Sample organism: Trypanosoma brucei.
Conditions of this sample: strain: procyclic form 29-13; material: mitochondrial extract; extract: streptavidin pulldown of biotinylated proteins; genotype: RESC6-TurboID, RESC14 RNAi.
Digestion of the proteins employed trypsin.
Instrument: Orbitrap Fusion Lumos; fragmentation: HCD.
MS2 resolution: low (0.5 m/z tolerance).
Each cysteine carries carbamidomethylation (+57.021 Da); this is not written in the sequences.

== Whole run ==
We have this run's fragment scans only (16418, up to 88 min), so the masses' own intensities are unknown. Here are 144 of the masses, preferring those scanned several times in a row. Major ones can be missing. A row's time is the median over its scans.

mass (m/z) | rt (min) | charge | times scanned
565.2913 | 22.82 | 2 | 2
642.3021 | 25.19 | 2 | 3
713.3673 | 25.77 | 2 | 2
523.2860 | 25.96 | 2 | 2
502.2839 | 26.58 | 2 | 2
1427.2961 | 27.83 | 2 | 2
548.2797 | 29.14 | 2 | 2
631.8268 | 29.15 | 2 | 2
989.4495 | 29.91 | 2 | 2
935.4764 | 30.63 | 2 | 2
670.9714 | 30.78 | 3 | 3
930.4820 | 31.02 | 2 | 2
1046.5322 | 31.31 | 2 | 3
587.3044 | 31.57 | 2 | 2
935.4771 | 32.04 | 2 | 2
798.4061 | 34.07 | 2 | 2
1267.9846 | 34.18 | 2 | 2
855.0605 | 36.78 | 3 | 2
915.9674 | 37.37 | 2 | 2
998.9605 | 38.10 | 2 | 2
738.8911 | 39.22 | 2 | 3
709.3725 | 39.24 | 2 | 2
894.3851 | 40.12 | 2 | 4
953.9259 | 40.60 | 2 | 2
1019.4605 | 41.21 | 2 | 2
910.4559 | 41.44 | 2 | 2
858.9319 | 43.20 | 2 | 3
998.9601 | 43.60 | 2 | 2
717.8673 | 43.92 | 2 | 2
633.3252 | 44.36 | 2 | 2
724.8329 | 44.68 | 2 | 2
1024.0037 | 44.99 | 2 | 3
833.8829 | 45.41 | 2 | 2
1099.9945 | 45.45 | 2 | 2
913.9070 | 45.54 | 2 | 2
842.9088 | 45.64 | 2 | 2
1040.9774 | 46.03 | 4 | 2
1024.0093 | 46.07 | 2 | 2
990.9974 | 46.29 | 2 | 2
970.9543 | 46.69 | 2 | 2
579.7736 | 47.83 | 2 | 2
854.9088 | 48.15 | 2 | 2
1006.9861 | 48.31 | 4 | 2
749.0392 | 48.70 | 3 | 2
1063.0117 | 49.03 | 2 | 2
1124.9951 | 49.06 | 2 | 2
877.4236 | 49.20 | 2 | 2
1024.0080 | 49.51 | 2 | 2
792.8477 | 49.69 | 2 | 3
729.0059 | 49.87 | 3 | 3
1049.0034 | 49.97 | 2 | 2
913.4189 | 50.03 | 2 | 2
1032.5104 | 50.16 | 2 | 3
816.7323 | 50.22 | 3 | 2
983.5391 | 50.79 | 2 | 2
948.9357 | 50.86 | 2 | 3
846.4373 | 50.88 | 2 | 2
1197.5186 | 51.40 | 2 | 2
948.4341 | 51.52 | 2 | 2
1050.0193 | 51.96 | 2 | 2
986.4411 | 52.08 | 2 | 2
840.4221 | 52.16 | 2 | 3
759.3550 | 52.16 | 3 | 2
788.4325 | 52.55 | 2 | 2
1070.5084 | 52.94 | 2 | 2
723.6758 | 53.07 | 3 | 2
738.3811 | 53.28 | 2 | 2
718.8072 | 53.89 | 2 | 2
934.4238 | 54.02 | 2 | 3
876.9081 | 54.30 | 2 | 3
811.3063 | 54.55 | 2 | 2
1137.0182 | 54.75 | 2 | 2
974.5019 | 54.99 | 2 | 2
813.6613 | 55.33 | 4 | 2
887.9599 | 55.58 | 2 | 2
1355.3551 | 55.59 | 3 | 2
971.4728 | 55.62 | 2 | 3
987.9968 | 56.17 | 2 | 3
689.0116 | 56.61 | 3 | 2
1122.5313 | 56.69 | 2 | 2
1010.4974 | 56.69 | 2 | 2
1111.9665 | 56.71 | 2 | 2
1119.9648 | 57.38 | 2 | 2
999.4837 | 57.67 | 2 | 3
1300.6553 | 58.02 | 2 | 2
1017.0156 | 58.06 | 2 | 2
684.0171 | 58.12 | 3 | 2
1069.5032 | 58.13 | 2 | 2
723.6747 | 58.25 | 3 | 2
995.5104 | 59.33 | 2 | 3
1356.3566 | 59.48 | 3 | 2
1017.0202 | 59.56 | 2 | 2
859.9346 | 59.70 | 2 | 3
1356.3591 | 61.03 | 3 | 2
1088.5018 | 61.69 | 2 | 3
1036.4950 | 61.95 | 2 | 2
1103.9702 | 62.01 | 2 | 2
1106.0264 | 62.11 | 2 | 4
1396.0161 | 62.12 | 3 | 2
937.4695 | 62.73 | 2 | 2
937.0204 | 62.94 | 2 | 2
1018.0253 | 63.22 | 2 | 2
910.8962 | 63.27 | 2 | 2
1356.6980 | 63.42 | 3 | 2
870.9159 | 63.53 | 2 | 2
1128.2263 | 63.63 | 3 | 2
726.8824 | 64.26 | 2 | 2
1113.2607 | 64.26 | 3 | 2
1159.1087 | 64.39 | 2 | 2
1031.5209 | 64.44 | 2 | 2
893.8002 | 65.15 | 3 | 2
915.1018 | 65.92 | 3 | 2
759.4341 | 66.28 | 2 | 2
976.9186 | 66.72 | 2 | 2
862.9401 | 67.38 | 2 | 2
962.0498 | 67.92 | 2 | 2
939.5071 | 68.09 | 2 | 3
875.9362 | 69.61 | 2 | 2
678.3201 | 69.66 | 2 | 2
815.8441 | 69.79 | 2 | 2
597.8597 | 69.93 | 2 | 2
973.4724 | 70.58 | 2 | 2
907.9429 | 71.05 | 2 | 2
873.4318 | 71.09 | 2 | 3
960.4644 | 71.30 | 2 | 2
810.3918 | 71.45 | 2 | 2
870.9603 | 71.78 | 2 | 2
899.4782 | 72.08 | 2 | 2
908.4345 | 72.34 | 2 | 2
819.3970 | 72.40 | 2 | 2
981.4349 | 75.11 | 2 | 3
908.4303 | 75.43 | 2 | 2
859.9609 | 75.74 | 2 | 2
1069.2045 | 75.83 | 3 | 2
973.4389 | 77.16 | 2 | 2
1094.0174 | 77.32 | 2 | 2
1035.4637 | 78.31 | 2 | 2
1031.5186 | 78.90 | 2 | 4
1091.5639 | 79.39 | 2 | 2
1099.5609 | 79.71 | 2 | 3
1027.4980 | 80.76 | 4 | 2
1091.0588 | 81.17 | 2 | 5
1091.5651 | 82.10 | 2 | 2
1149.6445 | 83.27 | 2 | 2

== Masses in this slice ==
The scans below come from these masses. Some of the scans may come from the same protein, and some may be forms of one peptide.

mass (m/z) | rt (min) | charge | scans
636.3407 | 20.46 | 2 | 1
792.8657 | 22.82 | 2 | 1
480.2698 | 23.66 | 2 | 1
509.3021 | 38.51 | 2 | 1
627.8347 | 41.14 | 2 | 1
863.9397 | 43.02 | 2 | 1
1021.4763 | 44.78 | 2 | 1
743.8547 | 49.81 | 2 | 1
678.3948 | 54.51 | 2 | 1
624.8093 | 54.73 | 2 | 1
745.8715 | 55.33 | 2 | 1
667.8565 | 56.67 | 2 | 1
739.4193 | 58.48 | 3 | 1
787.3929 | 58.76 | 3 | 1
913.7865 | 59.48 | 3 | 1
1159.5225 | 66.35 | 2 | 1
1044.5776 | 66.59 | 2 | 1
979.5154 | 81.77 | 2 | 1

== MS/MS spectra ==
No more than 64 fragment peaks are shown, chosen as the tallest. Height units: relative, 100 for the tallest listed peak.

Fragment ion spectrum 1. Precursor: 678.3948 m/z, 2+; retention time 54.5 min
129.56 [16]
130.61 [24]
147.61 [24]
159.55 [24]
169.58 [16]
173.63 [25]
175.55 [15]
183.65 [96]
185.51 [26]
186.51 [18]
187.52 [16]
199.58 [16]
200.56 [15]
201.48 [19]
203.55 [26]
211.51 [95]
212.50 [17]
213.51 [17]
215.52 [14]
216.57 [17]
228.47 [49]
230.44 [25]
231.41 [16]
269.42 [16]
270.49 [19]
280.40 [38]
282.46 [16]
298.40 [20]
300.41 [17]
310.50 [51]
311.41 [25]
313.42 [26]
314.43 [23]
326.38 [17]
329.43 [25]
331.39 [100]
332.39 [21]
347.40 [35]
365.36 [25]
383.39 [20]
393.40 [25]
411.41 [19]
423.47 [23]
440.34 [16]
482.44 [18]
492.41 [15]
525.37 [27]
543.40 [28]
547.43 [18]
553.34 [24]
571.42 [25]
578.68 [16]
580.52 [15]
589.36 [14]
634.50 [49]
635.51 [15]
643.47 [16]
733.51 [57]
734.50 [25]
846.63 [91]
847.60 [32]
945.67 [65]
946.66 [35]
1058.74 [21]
Fragment matches: y3+ +AEK = 347.40, y5+ +TV = 547.43, y6+ +S = 634.50, y7+ +V = 733.51, y8+ +L = 846.63, y9+ +V = 945.67, y10+ +L = 1058.74, y11++ +P = 578.68, b3+ +EAP = 298.40, b4+ +L = 411.41, b4-H2O+ = 393.40, b5-H2O+ = 492.41, a4+ = 383.39, a5+ = 482.44, y6+ isotope = 635.51, y7+ isotope = 734.50, y8+ isotope = 847.60, y9+ isotope = 946.66
Possible sequences:
* EAPLVLVSTVAEK (almost certain)

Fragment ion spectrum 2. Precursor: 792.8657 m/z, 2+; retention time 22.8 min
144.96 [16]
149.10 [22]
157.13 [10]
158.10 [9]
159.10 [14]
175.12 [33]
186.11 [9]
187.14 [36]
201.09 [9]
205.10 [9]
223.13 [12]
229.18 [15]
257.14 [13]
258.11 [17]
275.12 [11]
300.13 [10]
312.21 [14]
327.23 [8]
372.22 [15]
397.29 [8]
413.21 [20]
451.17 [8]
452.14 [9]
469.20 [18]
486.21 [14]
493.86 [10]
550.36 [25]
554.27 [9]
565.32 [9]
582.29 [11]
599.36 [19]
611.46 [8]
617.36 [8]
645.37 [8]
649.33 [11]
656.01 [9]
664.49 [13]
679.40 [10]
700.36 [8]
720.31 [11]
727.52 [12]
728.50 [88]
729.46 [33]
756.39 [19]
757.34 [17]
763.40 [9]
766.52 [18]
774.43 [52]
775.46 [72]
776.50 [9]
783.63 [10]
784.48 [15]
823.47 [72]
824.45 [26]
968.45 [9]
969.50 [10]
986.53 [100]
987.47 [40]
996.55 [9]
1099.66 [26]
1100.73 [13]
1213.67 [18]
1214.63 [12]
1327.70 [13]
Fragment matches: y1+ +R = 175.12, y2+ +H = 312.21, y3+ +T = 413.21, y4+ +H = 550.36, y5+ +E = 679.40, y6+ +S = 766.52, y7+ +G = 823.47, y8+ +Y = 986.53, y8++ = 493.86, y9+ +L = 1099.66, y10+ +N = 1213.67, y11+ +N = 1327.70, y11++ = 664.49, b2+ +DA = 187.14, b3+ +A = 258.11, b4+ +N = 372.22, b5+ +N = 486.21, b6+ +L = 599.36, y1-H2O+ = 157.13, y8-NH3+ = 969.50, b5-NH3+ = 469.20, b6-NH3+ = 582.29, a2+ = 159.10, y7+ isotope = 824.45, y8+ isotope = 987.47, y9+ isotope = 1100.73, y10+ isotope = 1214.63
Possible sequences:
* DAANNLYGSEHTHR (almost certain)

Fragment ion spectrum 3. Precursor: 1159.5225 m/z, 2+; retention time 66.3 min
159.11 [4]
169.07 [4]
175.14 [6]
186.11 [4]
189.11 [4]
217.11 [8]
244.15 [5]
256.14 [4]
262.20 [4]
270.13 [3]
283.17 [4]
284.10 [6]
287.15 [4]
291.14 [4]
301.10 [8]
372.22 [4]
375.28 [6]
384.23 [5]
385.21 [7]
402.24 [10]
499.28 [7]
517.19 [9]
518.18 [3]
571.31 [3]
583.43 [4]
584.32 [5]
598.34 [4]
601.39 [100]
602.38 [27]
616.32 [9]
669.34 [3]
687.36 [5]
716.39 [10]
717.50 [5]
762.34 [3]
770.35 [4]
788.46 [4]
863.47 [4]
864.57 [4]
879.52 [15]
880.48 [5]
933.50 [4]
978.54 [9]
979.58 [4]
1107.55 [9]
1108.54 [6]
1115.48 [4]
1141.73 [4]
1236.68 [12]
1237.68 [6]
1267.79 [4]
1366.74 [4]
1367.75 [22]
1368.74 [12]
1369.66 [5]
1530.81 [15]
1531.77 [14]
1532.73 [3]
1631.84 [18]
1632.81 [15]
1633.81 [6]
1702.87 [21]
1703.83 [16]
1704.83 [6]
Fragment matches: y1+ +R = 175.14, y2+ +S = 262.20, y3+ +L = 375.28, y5+ +PE = 601.39, y6+ +D = 716.39, y7+ +Y = 879.52, y8+ +V = 978.54, y9+ +E = 1107.55, y10+ +E = 1236.68, y11+ +M = 1367.75, y12+ +Y = 1530.81, y13+ +T = 1631.84, y14+ +A = 1702.87, b2+ +DT = 217.11, b4+ +GQ = 402.24, b5+ +D = 517.19, b6+ +V = 616.32, b7+ +A = 687.36, b8+ +T = 788.46, y2-H2O+ = 244.15, y5-H2O+ = 583.43, y5-NH3+ = 584.32, b3-H2O+ = 256.14, b4-H2O+ = 384.23, b4-NH3+ = 385.21, b5-H2O+ = 499.28, b6-H2O+ = 598.34, b7-H2O+ = 669.34, b8-H2O+ = 770.35, b9-H2O+ = 933.50, a2+ = 189.11, b5+ isotope = 518.18, y5+ isotope = 602.38, y6+ isotope = 717.50, y7+ isotope = 880.48, y8+ isotope = 979.58, y9+ isotope = 1108.54, y10+ isotope = 1237.68, y11+ isotope = 1368.74, y12+ isotope = 1531.77, y13+ isotope = 1632.81, y14+ isotope = 1703.83
Possible sequences:
* DTGQDVATYMEEVYDPELSR (almost certain)

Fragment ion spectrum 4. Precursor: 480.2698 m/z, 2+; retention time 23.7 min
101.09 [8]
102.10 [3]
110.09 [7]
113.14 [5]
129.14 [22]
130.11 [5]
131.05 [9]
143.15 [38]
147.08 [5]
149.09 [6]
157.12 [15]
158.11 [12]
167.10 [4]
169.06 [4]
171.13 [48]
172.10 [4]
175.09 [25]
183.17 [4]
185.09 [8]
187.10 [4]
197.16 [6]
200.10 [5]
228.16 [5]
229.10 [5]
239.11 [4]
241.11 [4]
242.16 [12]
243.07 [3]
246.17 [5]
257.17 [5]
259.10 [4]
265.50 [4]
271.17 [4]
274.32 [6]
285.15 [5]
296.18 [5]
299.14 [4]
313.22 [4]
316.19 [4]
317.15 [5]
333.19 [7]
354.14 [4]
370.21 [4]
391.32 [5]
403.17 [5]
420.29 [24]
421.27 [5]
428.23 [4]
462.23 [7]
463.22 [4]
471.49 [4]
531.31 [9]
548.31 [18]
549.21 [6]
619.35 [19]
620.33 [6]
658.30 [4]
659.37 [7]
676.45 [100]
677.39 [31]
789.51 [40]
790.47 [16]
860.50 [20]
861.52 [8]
Fragment matches: y1+ +R = 175.09, y2+ +A = 246.17, y3+ +S = 333.19, y4+ +S = 420.29, y5+ +Q = 548.31, y6+ +A = 619.35, y7+ +G = 676.45, y8+ +L = 789.51, y9+ +A = 860.50, b2+ +VA = 171.13, y1-H2O+ = 157.12, y2-H2O+ = 228.16, y3-NH3+ = 316.19, y5-NH3+ = 531.31, y7-H2O+ = 658.30, y7-NH3+ = 659.37, a2+ = 143.15, a4+ = 313.22, y4+ isotope = 421.27, y5+ isotope = 549.21, y6+ isotope = 620.33, y7+ isotope = 677.39, y8+ isotope = 790.47, y9+ isotope = 861.52
Possible sequences:
* VALGAQSSAR (almost certain)

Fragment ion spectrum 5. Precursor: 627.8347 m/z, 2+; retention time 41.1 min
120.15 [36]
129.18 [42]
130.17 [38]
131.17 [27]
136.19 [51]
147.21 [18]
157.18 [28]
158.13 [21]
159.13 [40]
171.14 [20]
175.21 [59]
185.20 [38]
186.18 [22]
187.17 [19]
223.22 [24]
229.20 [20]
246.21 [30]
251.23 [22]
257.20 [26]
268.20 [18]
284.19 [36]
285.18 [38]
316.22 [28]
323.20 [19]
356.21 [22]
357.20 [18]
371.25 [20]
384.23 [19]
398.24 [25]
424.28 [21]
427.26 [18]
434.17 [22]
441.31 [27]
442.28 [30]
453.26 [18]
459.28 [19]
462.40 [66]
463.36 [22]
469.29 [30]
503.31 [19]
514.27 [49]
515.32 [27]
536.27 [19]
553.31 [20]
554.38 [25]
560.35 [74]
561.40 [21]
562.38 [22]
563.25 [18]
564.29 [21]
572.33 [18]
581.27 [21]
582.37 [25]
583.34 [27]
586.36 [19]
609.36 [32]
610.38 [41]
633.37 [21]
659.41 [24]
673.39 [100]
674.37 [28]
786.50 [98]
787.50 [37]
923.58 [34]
Fragment matches: y1+ +R = 175.21, y4+ +NPE = 515.32, y5+ +A = 586.36, y6+ +S = 673.39, y7+ +L = 786.50, y8+ +H = 923.58, y8++ = 462.40, b2+ +AL = 185.20, b4+ +FH = 469.29, b5+ +L = 582.37, y3-NH3+ = 384.23, a4+ = 441.31, a5+ = 554.38, a2+ or y1-H2O+ = 157.18, Imm-F = 120.15, y6+ isotope = 674.37, y7+ isotope = 787.50
Possible sequences:
* ALFHLSANPER (almost certain)

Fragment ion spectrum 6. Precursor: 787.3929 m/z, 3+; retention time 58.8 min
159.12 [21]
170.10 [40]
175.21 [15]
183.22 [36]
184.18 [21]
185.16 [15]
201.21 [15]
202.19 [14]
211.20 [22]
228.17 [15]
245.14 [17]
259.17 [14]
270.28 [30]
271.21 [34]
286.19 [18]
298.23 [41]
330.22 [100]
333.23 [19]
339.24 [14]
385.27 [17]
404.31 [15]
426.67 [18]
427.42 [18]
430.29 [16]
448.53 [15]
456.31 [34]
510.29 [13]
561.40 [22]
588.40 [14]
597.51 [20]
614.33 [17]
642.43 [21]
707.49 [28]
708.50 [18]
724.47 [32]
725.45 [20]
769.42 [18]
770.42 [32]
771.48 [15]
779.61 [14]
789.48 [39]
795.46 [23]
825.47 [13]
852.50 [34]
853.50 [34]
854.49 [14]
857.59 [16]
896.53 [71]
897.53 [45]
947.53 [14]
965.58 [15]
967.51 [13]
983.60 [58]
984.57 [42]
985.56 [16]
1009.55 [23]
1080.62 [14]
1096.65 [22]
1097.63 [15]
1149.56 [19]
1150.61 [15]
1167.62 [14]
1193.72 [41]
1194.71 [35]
Fragment matches: y1+ +R = 175.21, y4+ +WIS = 561.40, y5+ +Y = 724.47, y6+ +A = 795.46, y7+ +T = 896.53, y8+ +S = 983.60, y9+ +L = 1096.65, y10+ +P = 1193.72, y10++ = 597.51, b2+ +LS = 201.21, b5+ +DGH = 510.29, b8+ +GEE = 825.47, b10+ +AI = 1009.55, b12+ +AS = 1167.62, y8-H2O+ = 965.58, b2-H2O+ = 183.22, b3-H2O+ = 298.23, b12-H2O+ = 1149.56, b11+ or y20++ = 1080.62, Imm-W = 159.12, y8+ isotope = 984.57, y9+ isotope = 1097.63, b12-H2O+ isotope = 1150.61, y10+ isotope = 1194.71
Possible sequences:
* LSDGHGEEAIASPLSTAYWISR (almost certain)

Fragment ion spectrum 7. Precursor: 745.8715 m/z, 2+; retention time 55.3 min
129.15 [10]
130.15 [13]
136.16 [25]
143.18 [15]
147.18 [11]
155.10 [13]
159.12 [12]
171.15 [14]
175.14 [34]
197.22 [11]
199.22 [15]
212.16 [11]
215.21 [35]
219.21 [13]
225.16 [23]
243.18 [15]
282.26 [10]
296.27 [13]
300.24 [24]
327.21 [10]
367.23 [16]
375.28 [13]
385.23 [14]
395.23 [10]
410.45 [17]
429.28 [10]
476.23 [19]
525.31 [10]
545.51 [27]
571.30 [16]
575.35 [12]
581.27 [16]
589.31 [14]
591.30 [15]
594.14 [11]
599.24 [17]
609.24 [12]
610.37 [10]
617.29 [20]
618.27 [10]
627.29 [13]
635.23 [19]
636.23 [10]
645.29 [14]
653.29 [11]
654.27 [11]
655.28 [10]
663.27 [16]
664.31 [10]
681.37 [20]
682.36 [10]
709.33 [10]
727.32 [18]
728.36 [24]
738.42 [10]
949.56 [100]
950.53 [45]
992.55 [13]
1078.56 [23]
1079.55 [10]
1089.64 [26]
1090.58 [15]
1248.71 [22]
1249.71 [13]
Fragment matches: y1+ +R = 175.14, y3+ +WD = 476.23, y4+ +V = 575.35, y5+ +Y = 738.42, y7+ +PN = 949.56, y8+ +E = 1078.56, y10+ +GL = 1248.71, y11++ +L = 681.37, b2+ +EL = 243.18, b3+ +G = 300.24, b2-H2O+ = 225.16, b3-H2O+ = 282.26, b4-H2O+ = 395.23, a2+ = 215.21, a4+ = 385.23, Imm-Y = 136.16, Imm-W = 159.12, y7+ isotope = 950.53, y8+ isotope = 1079.55, y10+ isotope = 1249.71
Possible sequences:
* ELGLEPNYVWDR (almost certain)

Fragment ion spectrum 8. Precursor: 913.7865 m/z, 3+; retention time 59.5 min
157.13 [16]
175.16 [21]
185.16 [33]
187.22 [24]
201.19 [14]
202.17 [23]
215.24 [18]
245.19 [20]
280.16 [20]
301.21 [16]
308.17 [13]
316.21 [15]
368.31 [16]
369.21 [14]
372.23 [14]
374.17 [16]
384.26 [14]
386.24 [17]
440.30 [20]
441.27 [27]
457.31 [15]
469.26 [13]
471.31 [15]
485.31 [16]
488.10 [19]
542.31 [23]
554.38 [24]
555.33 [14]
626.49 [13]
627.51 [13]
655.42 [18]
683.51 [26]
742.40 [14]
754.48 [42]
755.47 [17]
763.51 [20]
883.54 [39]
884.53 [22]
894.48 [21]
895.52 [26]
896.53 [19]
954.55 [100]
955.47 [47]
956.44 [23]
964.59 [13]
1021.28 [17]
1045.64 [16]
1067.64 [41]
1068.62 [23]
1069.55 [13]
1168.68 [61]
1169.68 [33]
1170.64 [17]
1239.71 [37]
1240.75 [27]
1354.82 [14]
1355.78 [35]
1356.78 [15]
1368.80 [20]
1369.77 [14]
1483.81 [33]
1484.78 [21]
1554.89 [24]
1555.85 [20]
Fragment matches: y1+ +R = 175.16, y3+ +HE = 441.27, y4+ +L = 554.38, y5+ +E = 683.51, y6+ +A = 754.48, y7+ +E = 883.54, y8+ +A = 954.55, y9+ +I = 1067.64, y10+ +T = 1168.68, y11+ +A = 1239.71, y12+ +E = 1368.80, y13+ +D = 1483.81, y14+ +A = 1554.89, y17++ +DEE = 964.59, y18++ +L = 1021.28, b2+ +LA = 185.16, b4+ +SN = 386.24, b5+ +V = 485.31, b4-H2O+ = 368.31, a2+ or y1-H2O+ = 157.13, a5+ or y12+++ = 457.31, y6+ isotope = 755.47, y7+ isotope = 884.53, y8+ isotope = 955.47, y9+ isotope = 1068.62, y10+ isotope = 1169.68, y11+ isotope = 1240.75, y12+ isotope = 1369.77, y13+ isotope = 1484.78, y14+ isotope = 1555.85
Possible sequences:
* LASNVTLLDEEADEATIAEAELHER (almost certain)

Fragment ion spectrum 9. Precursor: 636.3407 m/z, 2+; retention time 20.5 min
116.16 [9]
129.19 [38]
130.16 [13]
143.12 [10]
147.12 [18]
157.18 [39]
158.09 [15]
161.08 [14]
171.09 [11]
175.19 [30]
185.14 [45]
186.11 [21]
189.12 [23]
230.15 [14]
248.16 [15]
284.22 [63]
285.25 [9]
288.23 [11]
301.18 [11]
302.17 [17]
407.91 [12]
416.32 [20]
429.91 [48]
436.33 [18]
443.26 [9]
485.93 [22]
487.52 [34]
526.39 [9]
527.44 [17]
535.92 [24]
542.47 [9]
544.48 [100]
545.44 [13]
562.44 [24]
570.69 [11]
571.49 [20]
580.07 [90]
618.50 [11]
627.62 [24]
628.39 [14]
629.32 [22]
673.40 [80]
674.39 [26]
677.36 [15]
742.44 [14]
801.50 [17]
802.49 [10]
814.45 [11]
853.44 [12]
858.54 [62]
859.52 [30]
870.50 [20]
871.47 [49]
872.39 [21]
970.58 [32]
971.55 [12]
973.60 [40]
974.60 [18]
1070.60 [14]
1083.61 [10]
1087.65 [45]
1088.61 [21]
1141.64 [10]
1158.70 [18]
Fragment matches: y1+ +R = 175.19, y2+ +L = 288.23, y3+ +Q = 416.32, y5+ +EQ = 673.40, y6+ +K = 801.50, y7+ +G = 858.54, y7++ = 429.91, y8+ +D = 973.60, y8++ = 487.52, y9+ +N = 1087.65, y10+ +A = 1158.70, y10++ = 580.07, b2+ +IA = 185.14, y4-H2O+ = 526.39, y9-NH3+ = 1070.60, y10-NH3+ = 1141.64, a5+ = 443.26, a2+ or y1-H2O+ = 157.18, y4+ or y9++ = 544.48, precursor-H2O++ = 627.62, y5+ isotope = 674.39, y6+ isotope = 802.49, y7+ isotope = 859.52, y8+ isotope = 974.60, y9+ isotope = 1088.61
Possible sequences:
* IANDGKEQQLR (almost certain)

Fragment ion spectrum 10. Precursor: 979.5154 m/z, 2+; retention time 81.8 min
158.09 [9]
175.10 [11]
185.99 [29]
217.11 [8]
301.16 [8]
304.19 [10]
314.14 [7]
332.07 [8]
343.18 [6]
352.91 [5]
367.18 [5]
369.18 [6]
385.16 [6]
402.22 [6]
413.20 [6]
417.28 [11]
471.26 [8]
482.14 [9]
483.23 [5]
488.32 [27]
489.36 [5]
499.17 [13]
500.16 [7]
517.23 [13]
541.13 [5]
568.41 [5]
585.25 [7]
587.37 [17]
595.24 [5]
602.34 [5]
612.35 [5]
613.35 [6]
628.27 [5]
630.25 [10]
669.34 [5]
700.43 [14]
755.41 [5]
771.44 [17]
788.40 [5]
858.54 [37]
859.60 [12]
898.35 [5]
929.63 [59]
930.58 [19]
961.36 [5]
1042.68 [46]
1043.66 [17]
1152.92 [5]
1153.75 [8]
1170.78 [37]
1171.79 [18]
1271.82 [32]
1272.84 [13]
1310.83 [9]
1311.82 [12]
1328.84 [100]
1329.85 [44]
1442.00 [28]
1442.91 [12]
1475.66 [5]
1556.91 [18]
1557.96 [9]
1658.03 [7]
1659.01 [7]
Fragment matches: y1+ +R = 175.10, y2+ +E = 304.19, y3+ +L = 417.28, y4+ +A = 488.32, y5+ +V = 587.37, y6+ +L = 700.43, y8+ +SA = 858.54, y9+ +A = 929.63, y10+ +L = 1042.68, y11+ +Q = 1170.78, y12+ +T = 1271.82, y13+ +G = 1328.84, y14+ +L = 1442.00, y15+ +D = 1556.91, y16+ +T = 1658.03, b2+ +NA = 185.99, b3+ +D = 301.16, b4+ +T = 402.22, b5+ +D = 517.23, b6+ +L = 630.25, b8+ +GT = 788.40, y4-NH3+ = 471.26, y11-NH3+ = 1153.75, y13-H2O+ = 1310.83, y13-NH3+ = 1311.82, b4-NH3+ = 385.16, b5-H2O+ = 499.17, b6-H2O+ = 612.35, b6-NH3+ = 613.35, b7-H2O+ = 669.34, b9-H2O+ = 898.35, a6+ = 602.34, a2+ or y1-NH3+ = 158.09, y7+ or b8-NH3+ = 771.44, y8+ isotope = 859.60, y9+ isotope = 930.58, y10+ isotope = 1043.66, y11+ isotope = 1171.79, y12+ isotope = 1272.84, y13+ isotope = 1329.85, y14+ isotope = 1442.91, y15+ isotope = 1557.96, y16+ isotope = 1659.01
Possible sequences:
* NADTDLGTQLASALVALER (almost certain)

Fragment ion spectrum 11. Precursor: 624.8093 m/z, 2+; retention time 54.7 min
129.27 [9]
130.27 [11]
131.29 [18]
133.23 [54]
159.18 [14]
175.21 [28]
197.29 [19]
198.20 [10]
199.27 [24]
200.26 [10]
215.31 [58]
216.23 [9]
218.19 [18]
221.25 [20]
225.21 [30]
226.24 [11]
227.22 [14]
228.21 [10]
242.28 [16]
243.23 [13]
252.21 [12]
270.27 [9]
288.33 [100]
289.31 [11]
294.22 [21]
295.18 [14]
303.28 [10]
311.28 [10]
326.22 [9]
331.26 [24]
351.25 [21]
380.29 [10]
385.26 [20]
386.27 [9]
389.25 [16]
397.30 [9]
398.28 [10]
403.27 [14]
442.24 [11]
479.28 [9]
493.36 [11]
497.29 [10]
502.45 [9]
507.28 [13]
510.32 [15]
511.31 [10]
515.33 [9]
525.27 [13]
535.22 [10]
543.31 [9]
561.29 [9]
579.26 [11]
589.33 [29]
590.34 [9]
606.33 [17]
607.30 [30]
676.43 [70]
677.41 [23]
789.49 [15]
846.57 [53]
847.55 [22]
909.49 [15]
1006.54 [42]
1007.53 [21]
Fragment matches: y1+ +R = 175.21, y2+ +I = 288.33, y4+ +WD = 589.33, y5+ +S = 676.43, y6+ +I = 789.49, y7+ +G = 846.57, y8+ +C = 1006.54, b2+ +EL = 243.23, y2-H2O+ = 270.27, b2-H2O+ = 225.21, b4-H2O+ = 442.24, a2+ = 215.31, b3-H2O+ or y3-H2O+ = 385.26, b3+ or y3+ = 403.27, Imm-W = 159.18, y4+ isotope = 590.34, y5+ isotope = 677.41, y7+ isotope = 847.55, y8+ isotope = 1007.53
Possible sequences:
* ELCGISWDIR (almost certain)

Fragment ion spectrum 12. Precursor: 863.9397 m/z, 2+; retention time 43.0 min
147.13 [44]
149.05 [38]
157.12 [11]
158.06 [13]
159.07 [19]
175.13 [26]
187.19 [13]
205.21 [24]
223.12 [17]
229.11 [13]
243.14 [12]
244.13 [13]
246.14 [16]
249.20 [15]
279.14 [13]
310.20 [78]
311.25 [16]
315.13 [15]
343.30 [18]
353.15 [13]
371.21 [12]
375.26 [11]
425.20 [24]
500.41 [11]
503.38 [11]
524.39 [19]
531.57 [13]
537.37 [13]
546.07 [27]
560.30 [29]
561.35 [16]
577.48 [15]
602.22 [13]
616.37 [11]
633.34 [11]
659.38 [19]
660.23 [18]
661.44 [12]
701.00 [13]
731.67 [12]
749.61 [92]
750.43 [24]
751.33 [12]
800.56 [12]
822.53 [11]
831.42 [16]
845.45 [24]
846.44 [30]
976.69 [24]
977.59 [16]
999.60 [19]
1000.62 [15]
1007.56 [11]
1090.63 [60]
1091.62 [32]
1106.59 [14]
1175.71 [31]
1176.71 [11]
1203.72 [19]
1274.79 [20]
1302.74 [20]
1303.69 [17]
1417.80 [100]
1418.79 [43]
Fragment matches: y1+ +K = 147.13, y2+ +Y = 310.20, y3+ +D = 425.20, y4+ +V = 524.39, b8+ = 976.69, b9+ +N = 1090.63, b10+ +I = 1203.72, b11+ +V = 1302.74, b12+ +D = 1417.80, a2+ = 249.20, a5+ = 633.34, b8+ isotope = 977.59, b9+ isotope = 1091.62, b11+ isotope = 1303.69, b12+ isotope = 1418.79
Possible sequences:
* YLIRDGEENIVDYK (almost certain)

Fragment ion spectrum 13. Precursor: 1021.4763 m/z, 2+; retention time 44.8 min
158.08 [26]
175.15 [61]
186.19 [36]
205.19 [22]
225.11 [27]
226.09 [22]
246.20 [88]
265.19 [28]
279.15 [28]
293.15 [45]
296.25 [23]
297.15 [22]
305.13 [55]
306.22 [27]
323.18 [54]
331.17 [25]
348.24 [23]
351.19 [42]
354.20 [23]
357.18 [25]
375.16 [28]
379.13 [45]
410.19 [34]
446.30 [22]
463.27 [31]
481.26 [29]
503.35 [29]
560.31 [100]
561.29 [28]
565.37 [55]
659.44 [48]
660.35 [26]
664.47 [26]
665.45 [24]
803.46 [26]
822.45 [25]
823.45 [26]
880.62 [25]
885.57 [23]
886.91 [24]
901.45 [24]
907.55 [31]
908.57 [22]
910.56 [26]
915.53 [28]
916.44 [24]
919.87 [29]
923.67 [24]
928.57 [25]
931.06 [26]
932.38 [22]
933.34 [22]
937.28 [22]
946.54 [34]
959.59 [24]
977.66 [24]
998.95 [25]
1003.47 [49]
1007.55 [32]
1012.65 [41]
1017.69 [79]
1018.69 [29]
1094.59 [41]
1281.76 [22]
Fragment matches: y3+ +LAK = 331.17, y5+ +SF = 565.37, y6+ +V = 664.47, y9+ +PQQ = 1017.69, b2+ +YE = 293.15, b7+ = 823.45, b8+ +S = 910.56, a2+ = 265.19, precursor-H2O++ = 1012.65, y9+ isotope = 1018.69
Possible sequences:
* YEASEENSDPQQVSFLAK (highly likely)

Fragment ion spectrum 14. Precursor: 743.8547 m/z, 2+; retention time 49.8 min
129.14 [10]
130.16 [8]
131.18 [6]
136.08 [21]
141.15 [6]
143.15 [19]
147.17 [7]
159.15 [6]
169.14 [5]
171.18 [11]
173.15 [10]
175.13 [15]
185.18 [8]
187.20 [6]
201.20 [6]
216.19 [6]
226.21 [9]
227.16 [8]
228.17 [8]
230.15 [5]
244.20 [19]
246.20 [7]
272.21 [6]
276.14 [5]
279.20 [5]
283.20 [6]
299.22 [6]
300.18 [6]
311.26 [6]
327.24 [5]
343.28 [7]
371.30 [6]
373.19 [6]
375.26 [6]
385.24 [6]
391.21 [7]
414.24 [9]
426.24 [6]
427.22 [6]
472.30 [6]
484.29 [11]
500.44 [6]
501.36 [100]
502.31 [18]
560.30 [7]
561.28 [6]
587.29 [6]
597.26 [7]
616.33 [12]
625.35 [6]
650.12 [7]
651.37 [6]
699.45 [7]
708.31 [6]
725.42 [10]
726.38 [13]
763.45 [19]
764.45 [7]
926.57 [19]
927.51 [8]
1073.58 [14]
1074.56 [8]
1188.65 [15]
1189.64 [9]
Fragment matches: y1+ +R = 175.13, y2+ +T = 276.14, y4+ +PQ = 501.36, y5+ +D = 616.33, y6+ +F = 763.45, y7+ +Y = 926.57, y8+ +F = 1073.58, y9+ +D = 1188.65, b2+ +AV = 171.18, b3+ +Q = 299.22, b4+ +D = 414.24, y4-NH3+ = 484.29, a2+ = 143.15, Imm-Y = 136.08, y4+ isotope = 502.31, y6+ isotope = 764.45, y7+ isotope = 927.51, y8+ isotope = 1074.56, y9+ isotope = 1189.64
Possible sequences:
* AVQDFYFDPQTR (almost certain)

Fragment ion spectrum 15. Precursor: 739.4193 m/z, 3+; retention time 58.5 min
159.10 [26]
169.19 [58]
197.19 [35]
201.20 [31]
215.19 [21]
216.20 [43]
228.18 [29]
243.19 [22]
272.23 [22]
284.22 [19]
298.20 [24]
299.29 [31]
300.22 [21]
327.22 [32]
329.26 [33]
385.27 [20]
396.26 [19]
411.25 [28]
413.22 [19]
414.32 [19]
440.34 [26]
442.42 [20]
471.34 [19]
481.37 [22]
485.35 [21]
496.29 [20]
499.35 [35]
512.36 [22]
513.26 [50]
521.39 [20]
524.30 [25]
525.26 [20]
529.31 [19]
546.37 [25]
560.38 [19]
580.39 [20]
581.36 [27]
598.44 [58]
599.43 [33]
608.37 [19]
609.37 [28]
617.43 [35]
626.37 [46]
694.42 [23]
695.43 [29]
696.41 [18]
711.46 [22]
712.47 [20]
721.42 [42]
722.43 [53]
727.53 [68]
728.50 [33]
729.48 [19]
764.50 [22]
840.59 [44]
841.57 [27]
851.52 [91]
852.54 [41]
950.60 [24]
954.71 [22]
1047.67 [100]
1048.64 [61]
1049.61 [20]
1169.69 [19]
Fragment matches: y5+ = 546.37, y6+ +A = 617.43, y7+ +F = 764.50, y8+ +S = 851.52, y9+ +V = 950.60, y10+ +P = 1047.67, y10++ = 524.30, b3+ +KGL = 299.29, b5+ +SI = 499.35, b6+ +V = 598.44, b7+ +E = 727.53, b8+ +L = 840.59, b9+ +N = 954.71, b10++ +S = 521.39, b11+ +Q = 1169.69, y4-H2O+ = 414.32, b2-NH3+ = 169.19, b5-H2O+ = 481.37, b6-NH3+ = 581.36, b10-H2O++ = 512.36, a5+ = 471.34, b7+ isotope = 728.50, b8+ isotope = 841.57, y8+ isotope = 852.54, y10+ isotope = 1048.64
Possible sequences:
* KGLSIVELNSQPVSFANLTAK (almost certain)

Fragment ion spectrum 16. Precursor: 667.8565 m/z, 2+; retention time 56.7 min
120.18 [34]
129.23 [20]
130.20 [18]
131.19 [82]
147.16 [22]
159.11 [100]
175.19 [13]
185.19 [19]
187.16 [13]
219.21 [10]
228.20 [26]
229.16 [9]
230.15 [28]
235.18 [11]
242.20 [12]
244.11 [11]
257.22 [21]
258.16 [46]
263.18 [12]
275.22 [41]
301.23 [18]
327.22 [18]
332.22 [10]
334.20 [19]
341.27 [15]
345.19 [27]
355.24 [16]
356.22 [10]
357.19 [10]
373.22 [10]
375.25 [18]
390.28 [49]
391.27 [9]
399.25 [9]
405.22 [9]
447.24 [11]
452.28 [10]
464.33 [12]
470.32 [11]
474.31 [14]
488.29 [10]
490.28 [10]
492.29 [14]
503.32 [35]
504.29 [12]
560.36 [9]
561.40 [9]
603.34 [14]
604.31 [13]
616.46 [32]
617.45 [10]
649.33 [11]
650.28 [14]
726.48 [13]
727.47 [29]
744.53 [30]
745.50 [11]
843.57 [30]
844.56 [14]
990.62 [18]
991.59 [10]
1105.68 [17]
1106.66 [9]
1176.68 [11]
Fragment matches: y1+ +K = 147.16, y2+ +Q = 275.22, y3+ +D = 390.28, y4+ +I = 503.32, y5+ +L = 616.46, y6+ +Q = 744.53, y7+ +V = 843.57, y8+ +F = 990.62, y9+ +D = 1105.68, y10+ +A = 1176.68, b2+ +SA = 159.11, b3+ +A = 230.15, b4+ +D = 345.19, b5+ +F = 492.29, y2-H2O+ = 257.22, y2-NH3+ = 258.16, y3-NH3+ = 373.22, y6-H2O+ = 726.48, y6-NH3+ = 727.47, b4-H2O+ = 327.22, b5-H2O+ = 474.31, a2+ = 131.19, a5+ = 464.33, Imm-F = 120.18, y3+ isotope = 391.27, y4+ isotope = 504.29, y5+ isotope = 617.45, y6+ isotope = 745.50, y7+ isotope = 844.56, y8+ isotope = 991.59, y9+ isotope = 1106.66
Possible sequences:
* SAADFVQLIDQK (almost certain)

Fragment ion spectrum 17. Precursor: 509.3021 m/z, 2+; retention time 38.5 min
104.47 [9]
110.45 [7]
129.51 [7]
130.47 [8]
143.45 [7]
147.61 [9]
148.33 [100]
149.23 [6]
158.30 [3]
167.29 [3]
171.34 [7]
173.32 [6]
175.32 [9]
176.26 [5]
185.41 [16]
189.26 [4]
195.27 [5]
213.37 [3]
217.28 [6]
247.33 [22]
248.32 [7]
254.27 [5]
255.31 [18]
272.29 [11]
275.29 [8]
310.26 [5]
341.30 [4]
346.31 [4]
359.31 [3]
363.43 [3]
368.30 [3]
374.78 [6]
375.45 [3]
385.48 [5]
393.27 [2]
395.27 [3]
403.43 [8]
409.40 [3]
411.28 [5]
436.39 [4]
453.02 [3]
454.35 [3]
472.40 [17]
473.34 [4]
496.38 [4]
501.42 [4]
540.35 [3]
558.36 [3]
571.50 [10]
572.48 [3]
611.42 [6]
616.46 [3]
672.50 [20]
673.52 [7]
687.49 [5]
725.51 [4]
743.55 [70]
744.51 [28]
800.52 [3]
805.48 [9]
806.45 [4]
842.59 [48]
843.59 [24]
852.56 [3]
Fragment matches: y2+ +KK = 275.29, y3+ +A = 346.31, b2+ +GL = 171.34, b3+ +T = 272.29, b4+ +I = 385.48, b5+ +S = 472.40, b7+ +EA = 672.50, b8+ +A = 743.55, y6-NH3+ = 616.46, b3-H2O+ = 254.27, b5-H2O+ = 454.35, b8-H2O+ = 725.51, b5+ isotope = 473.34, b7+ isotope = 673.52, b8+ isotope = 744.51
Possible sequences:
* GLTISEAAKK (about even)

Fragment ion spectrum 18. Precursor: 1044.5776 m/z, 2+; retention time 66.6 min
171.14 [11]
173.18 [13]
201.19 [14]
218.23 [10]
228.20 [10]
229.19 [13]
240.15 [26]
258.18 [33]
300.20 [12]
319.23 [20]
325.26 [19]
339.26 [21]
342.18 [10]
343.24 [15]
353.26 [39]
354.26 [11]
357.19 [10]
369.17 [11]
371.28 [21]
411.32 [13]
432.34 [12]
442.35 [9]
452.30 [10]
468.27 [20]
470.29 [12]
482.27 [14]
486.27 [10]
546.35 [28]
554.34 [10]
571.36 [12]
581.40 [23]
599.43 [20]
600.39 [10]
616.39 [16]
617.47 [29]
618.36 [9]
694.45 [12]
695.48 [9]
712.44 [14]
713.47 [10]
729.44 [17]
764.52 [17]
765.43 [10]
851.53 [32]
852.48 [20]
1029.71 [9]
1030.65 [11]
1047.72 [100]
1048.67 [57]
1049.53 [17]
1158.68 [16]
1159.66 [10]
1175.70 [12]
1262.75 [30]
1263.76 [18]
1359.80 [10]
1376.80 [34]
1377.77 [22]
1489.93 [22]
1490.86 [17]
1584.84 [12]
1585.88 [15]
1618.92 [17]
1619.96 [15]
Against scan 15, this peptide measures about 128.10 Da lighter. Shared peaks include that scan's y5+, y6+, y7+, y8+ and y10+. Moved by the same mass: that scan's b3+ to 171.14 (b2+ here), b5+ to 371.28 (b4+ here), b6+ to 470.29 (b5+ here), b7+ to 599.43 (b6+ here), b8+ to 712.44 (b7+ here).
Fragment matches: y2+ +AK = 218.23, y3+ +T = 319.23, y4+ +L = 432.34, y5+ +N = 546.35, y6+ +A = 617.47, y7+ +F = 764.52, y8+ +S = 851.53, y10+ +PV = 1047.72, y11+ +Q = 1175.70, y12+ +S = 1262.75, y13+ +N = 1376.80, y14+ +L = 1489.93, y15+ +E = 1618.92, b2+ +GL = 171.14, b3+ +S = 258.18, b4+ +I = 371.28, b5+ +V = 470.29, b6+ +E = 599.43, b7+ +L = 712.44, y2-NH3+ = 201.19, y10-NH3+ = 1030.65, y11-NH3+ = 1158.68, y13-NH3+ = 1359.80, b3-H2O+ = 240.15, b4-H2O+ = 353.26, b5-H2O+ = 452.30, b6-H2O+ = 581.40, b7-H2O+ = 694.45, a4+ = 343.24, a5+ = 442.35, a6+ = 571.36, b4-H2O+ isotope = 354.26, y6+ isotope = 618.36, y7+ isotope = 765.43, y8+ isotope = 852.48, y10+ isotope = 1048.67, y11-NH3+ isotope = 1159.66, y12+ isotope = 1263.76, y13+ isotope = 1377.77, y14+ isotope = 1490.86, y15+ isotope = 1619.96
Possible sequences:
* GLSIVELNSQPVSFANLTAK (almost certain)

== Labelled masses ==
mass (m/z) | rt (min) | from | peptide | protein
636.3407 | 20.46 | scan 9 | IANDGKEQQLR | Tb07.27E10.630
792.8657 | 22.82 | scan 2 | DAANNLYGSEHTHR | Electron transfer protein, putative (Q388Y9)
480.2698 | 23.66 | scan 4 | VALGAQSSAR | Uncharacterized protein (Q38E61)
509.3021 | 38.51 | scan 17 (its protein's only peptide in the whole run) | GLTISEAAKK (only a guess) | Tb05.3C6.590, if the peptide is right (rests on one peptide)
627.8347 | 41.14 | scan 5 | ALFHLSANPER | Uncharacterized protein (Q38CI0)
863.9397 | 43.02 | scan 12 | YLIRDGEENIVDYK | Uncharacterized protein (Q381E0)
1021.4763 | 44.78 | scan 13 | YEASEENSDPQQVSFLAK | Uncharacterized protein (Q38E61)
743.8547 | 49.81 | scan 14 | AVQDFYFDPQTR | Electron transfer protein, putative (Q388Y9)
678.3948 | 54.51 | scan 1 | EAPLVLVSTVAEK | Tb07.27E10.630
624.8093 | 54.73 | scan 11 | ELCGISWDIR | Tb07.27E10.630
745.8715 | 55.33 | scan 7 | ELGLEPNYVWDR | Uncharacterized protein (Q38CI0)
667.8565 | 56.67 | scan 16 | SAADFVQLIDQK | Uncharacterized protein (Q381E0)
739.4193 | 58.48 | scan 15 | KGLSIVELNSQPVSFANLTAK | Tb07.27E10.630
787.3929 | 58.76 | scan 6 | LSDGHGEEAIASPLSTAYWISR | Uncharacterized protein (Q381E0)
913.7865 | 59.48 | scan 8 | LASNVTLLDEEADEATIAEAELHER | Uncharacterized protein (Q381E0)
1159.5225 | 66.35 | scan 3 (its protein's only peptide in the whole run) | DTGQDVATYMEEVYDPELSR | Tb05.27M3.150 (rests on one peptide)
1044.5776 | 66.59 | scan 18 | GLSIVELNSQPVSFANLTAK | Tb07.27E10.630
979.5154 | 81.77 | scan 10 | NADTDLGTQLASALVALER | 28H13.465

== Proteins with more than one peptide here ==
- Scans 1, 9, 11, 15 and 18: 5 peptides of Uncharacterized protein (Tb07.27E10.630, Q57ZF7). These scans cover residues 314-334, 397-406, 517-527 and 560-572 of its 746 residues.
- Scans 2 and 14: 2 peptides of Electron transfer protein, putative (Tb10.389.1140, Q388Y9). These scans cover residues 34-47 and 197-208 of its 303 residues.
- Scans 4 and 13: 2 peptides of Uncharacterized protein (Tb09.211.0950, Q38E61). These scans cover residues 412-429 and 495-504 of its 966 residues.
- Scans 5 and 7: 2 peptides of Uncharacterized protein (Tb10.70.7650, Q38CI0). These scans cover residues 187-198 and 310-320 of its 541 residues.
- Scans 6, 8, 12 and 16: 4 peptides of Uncharacterized protein (Tb11.01.8150, Q381E0). These scans cover residues 412-423, 524-537, 560-584 and 588-609 of its 742 residues.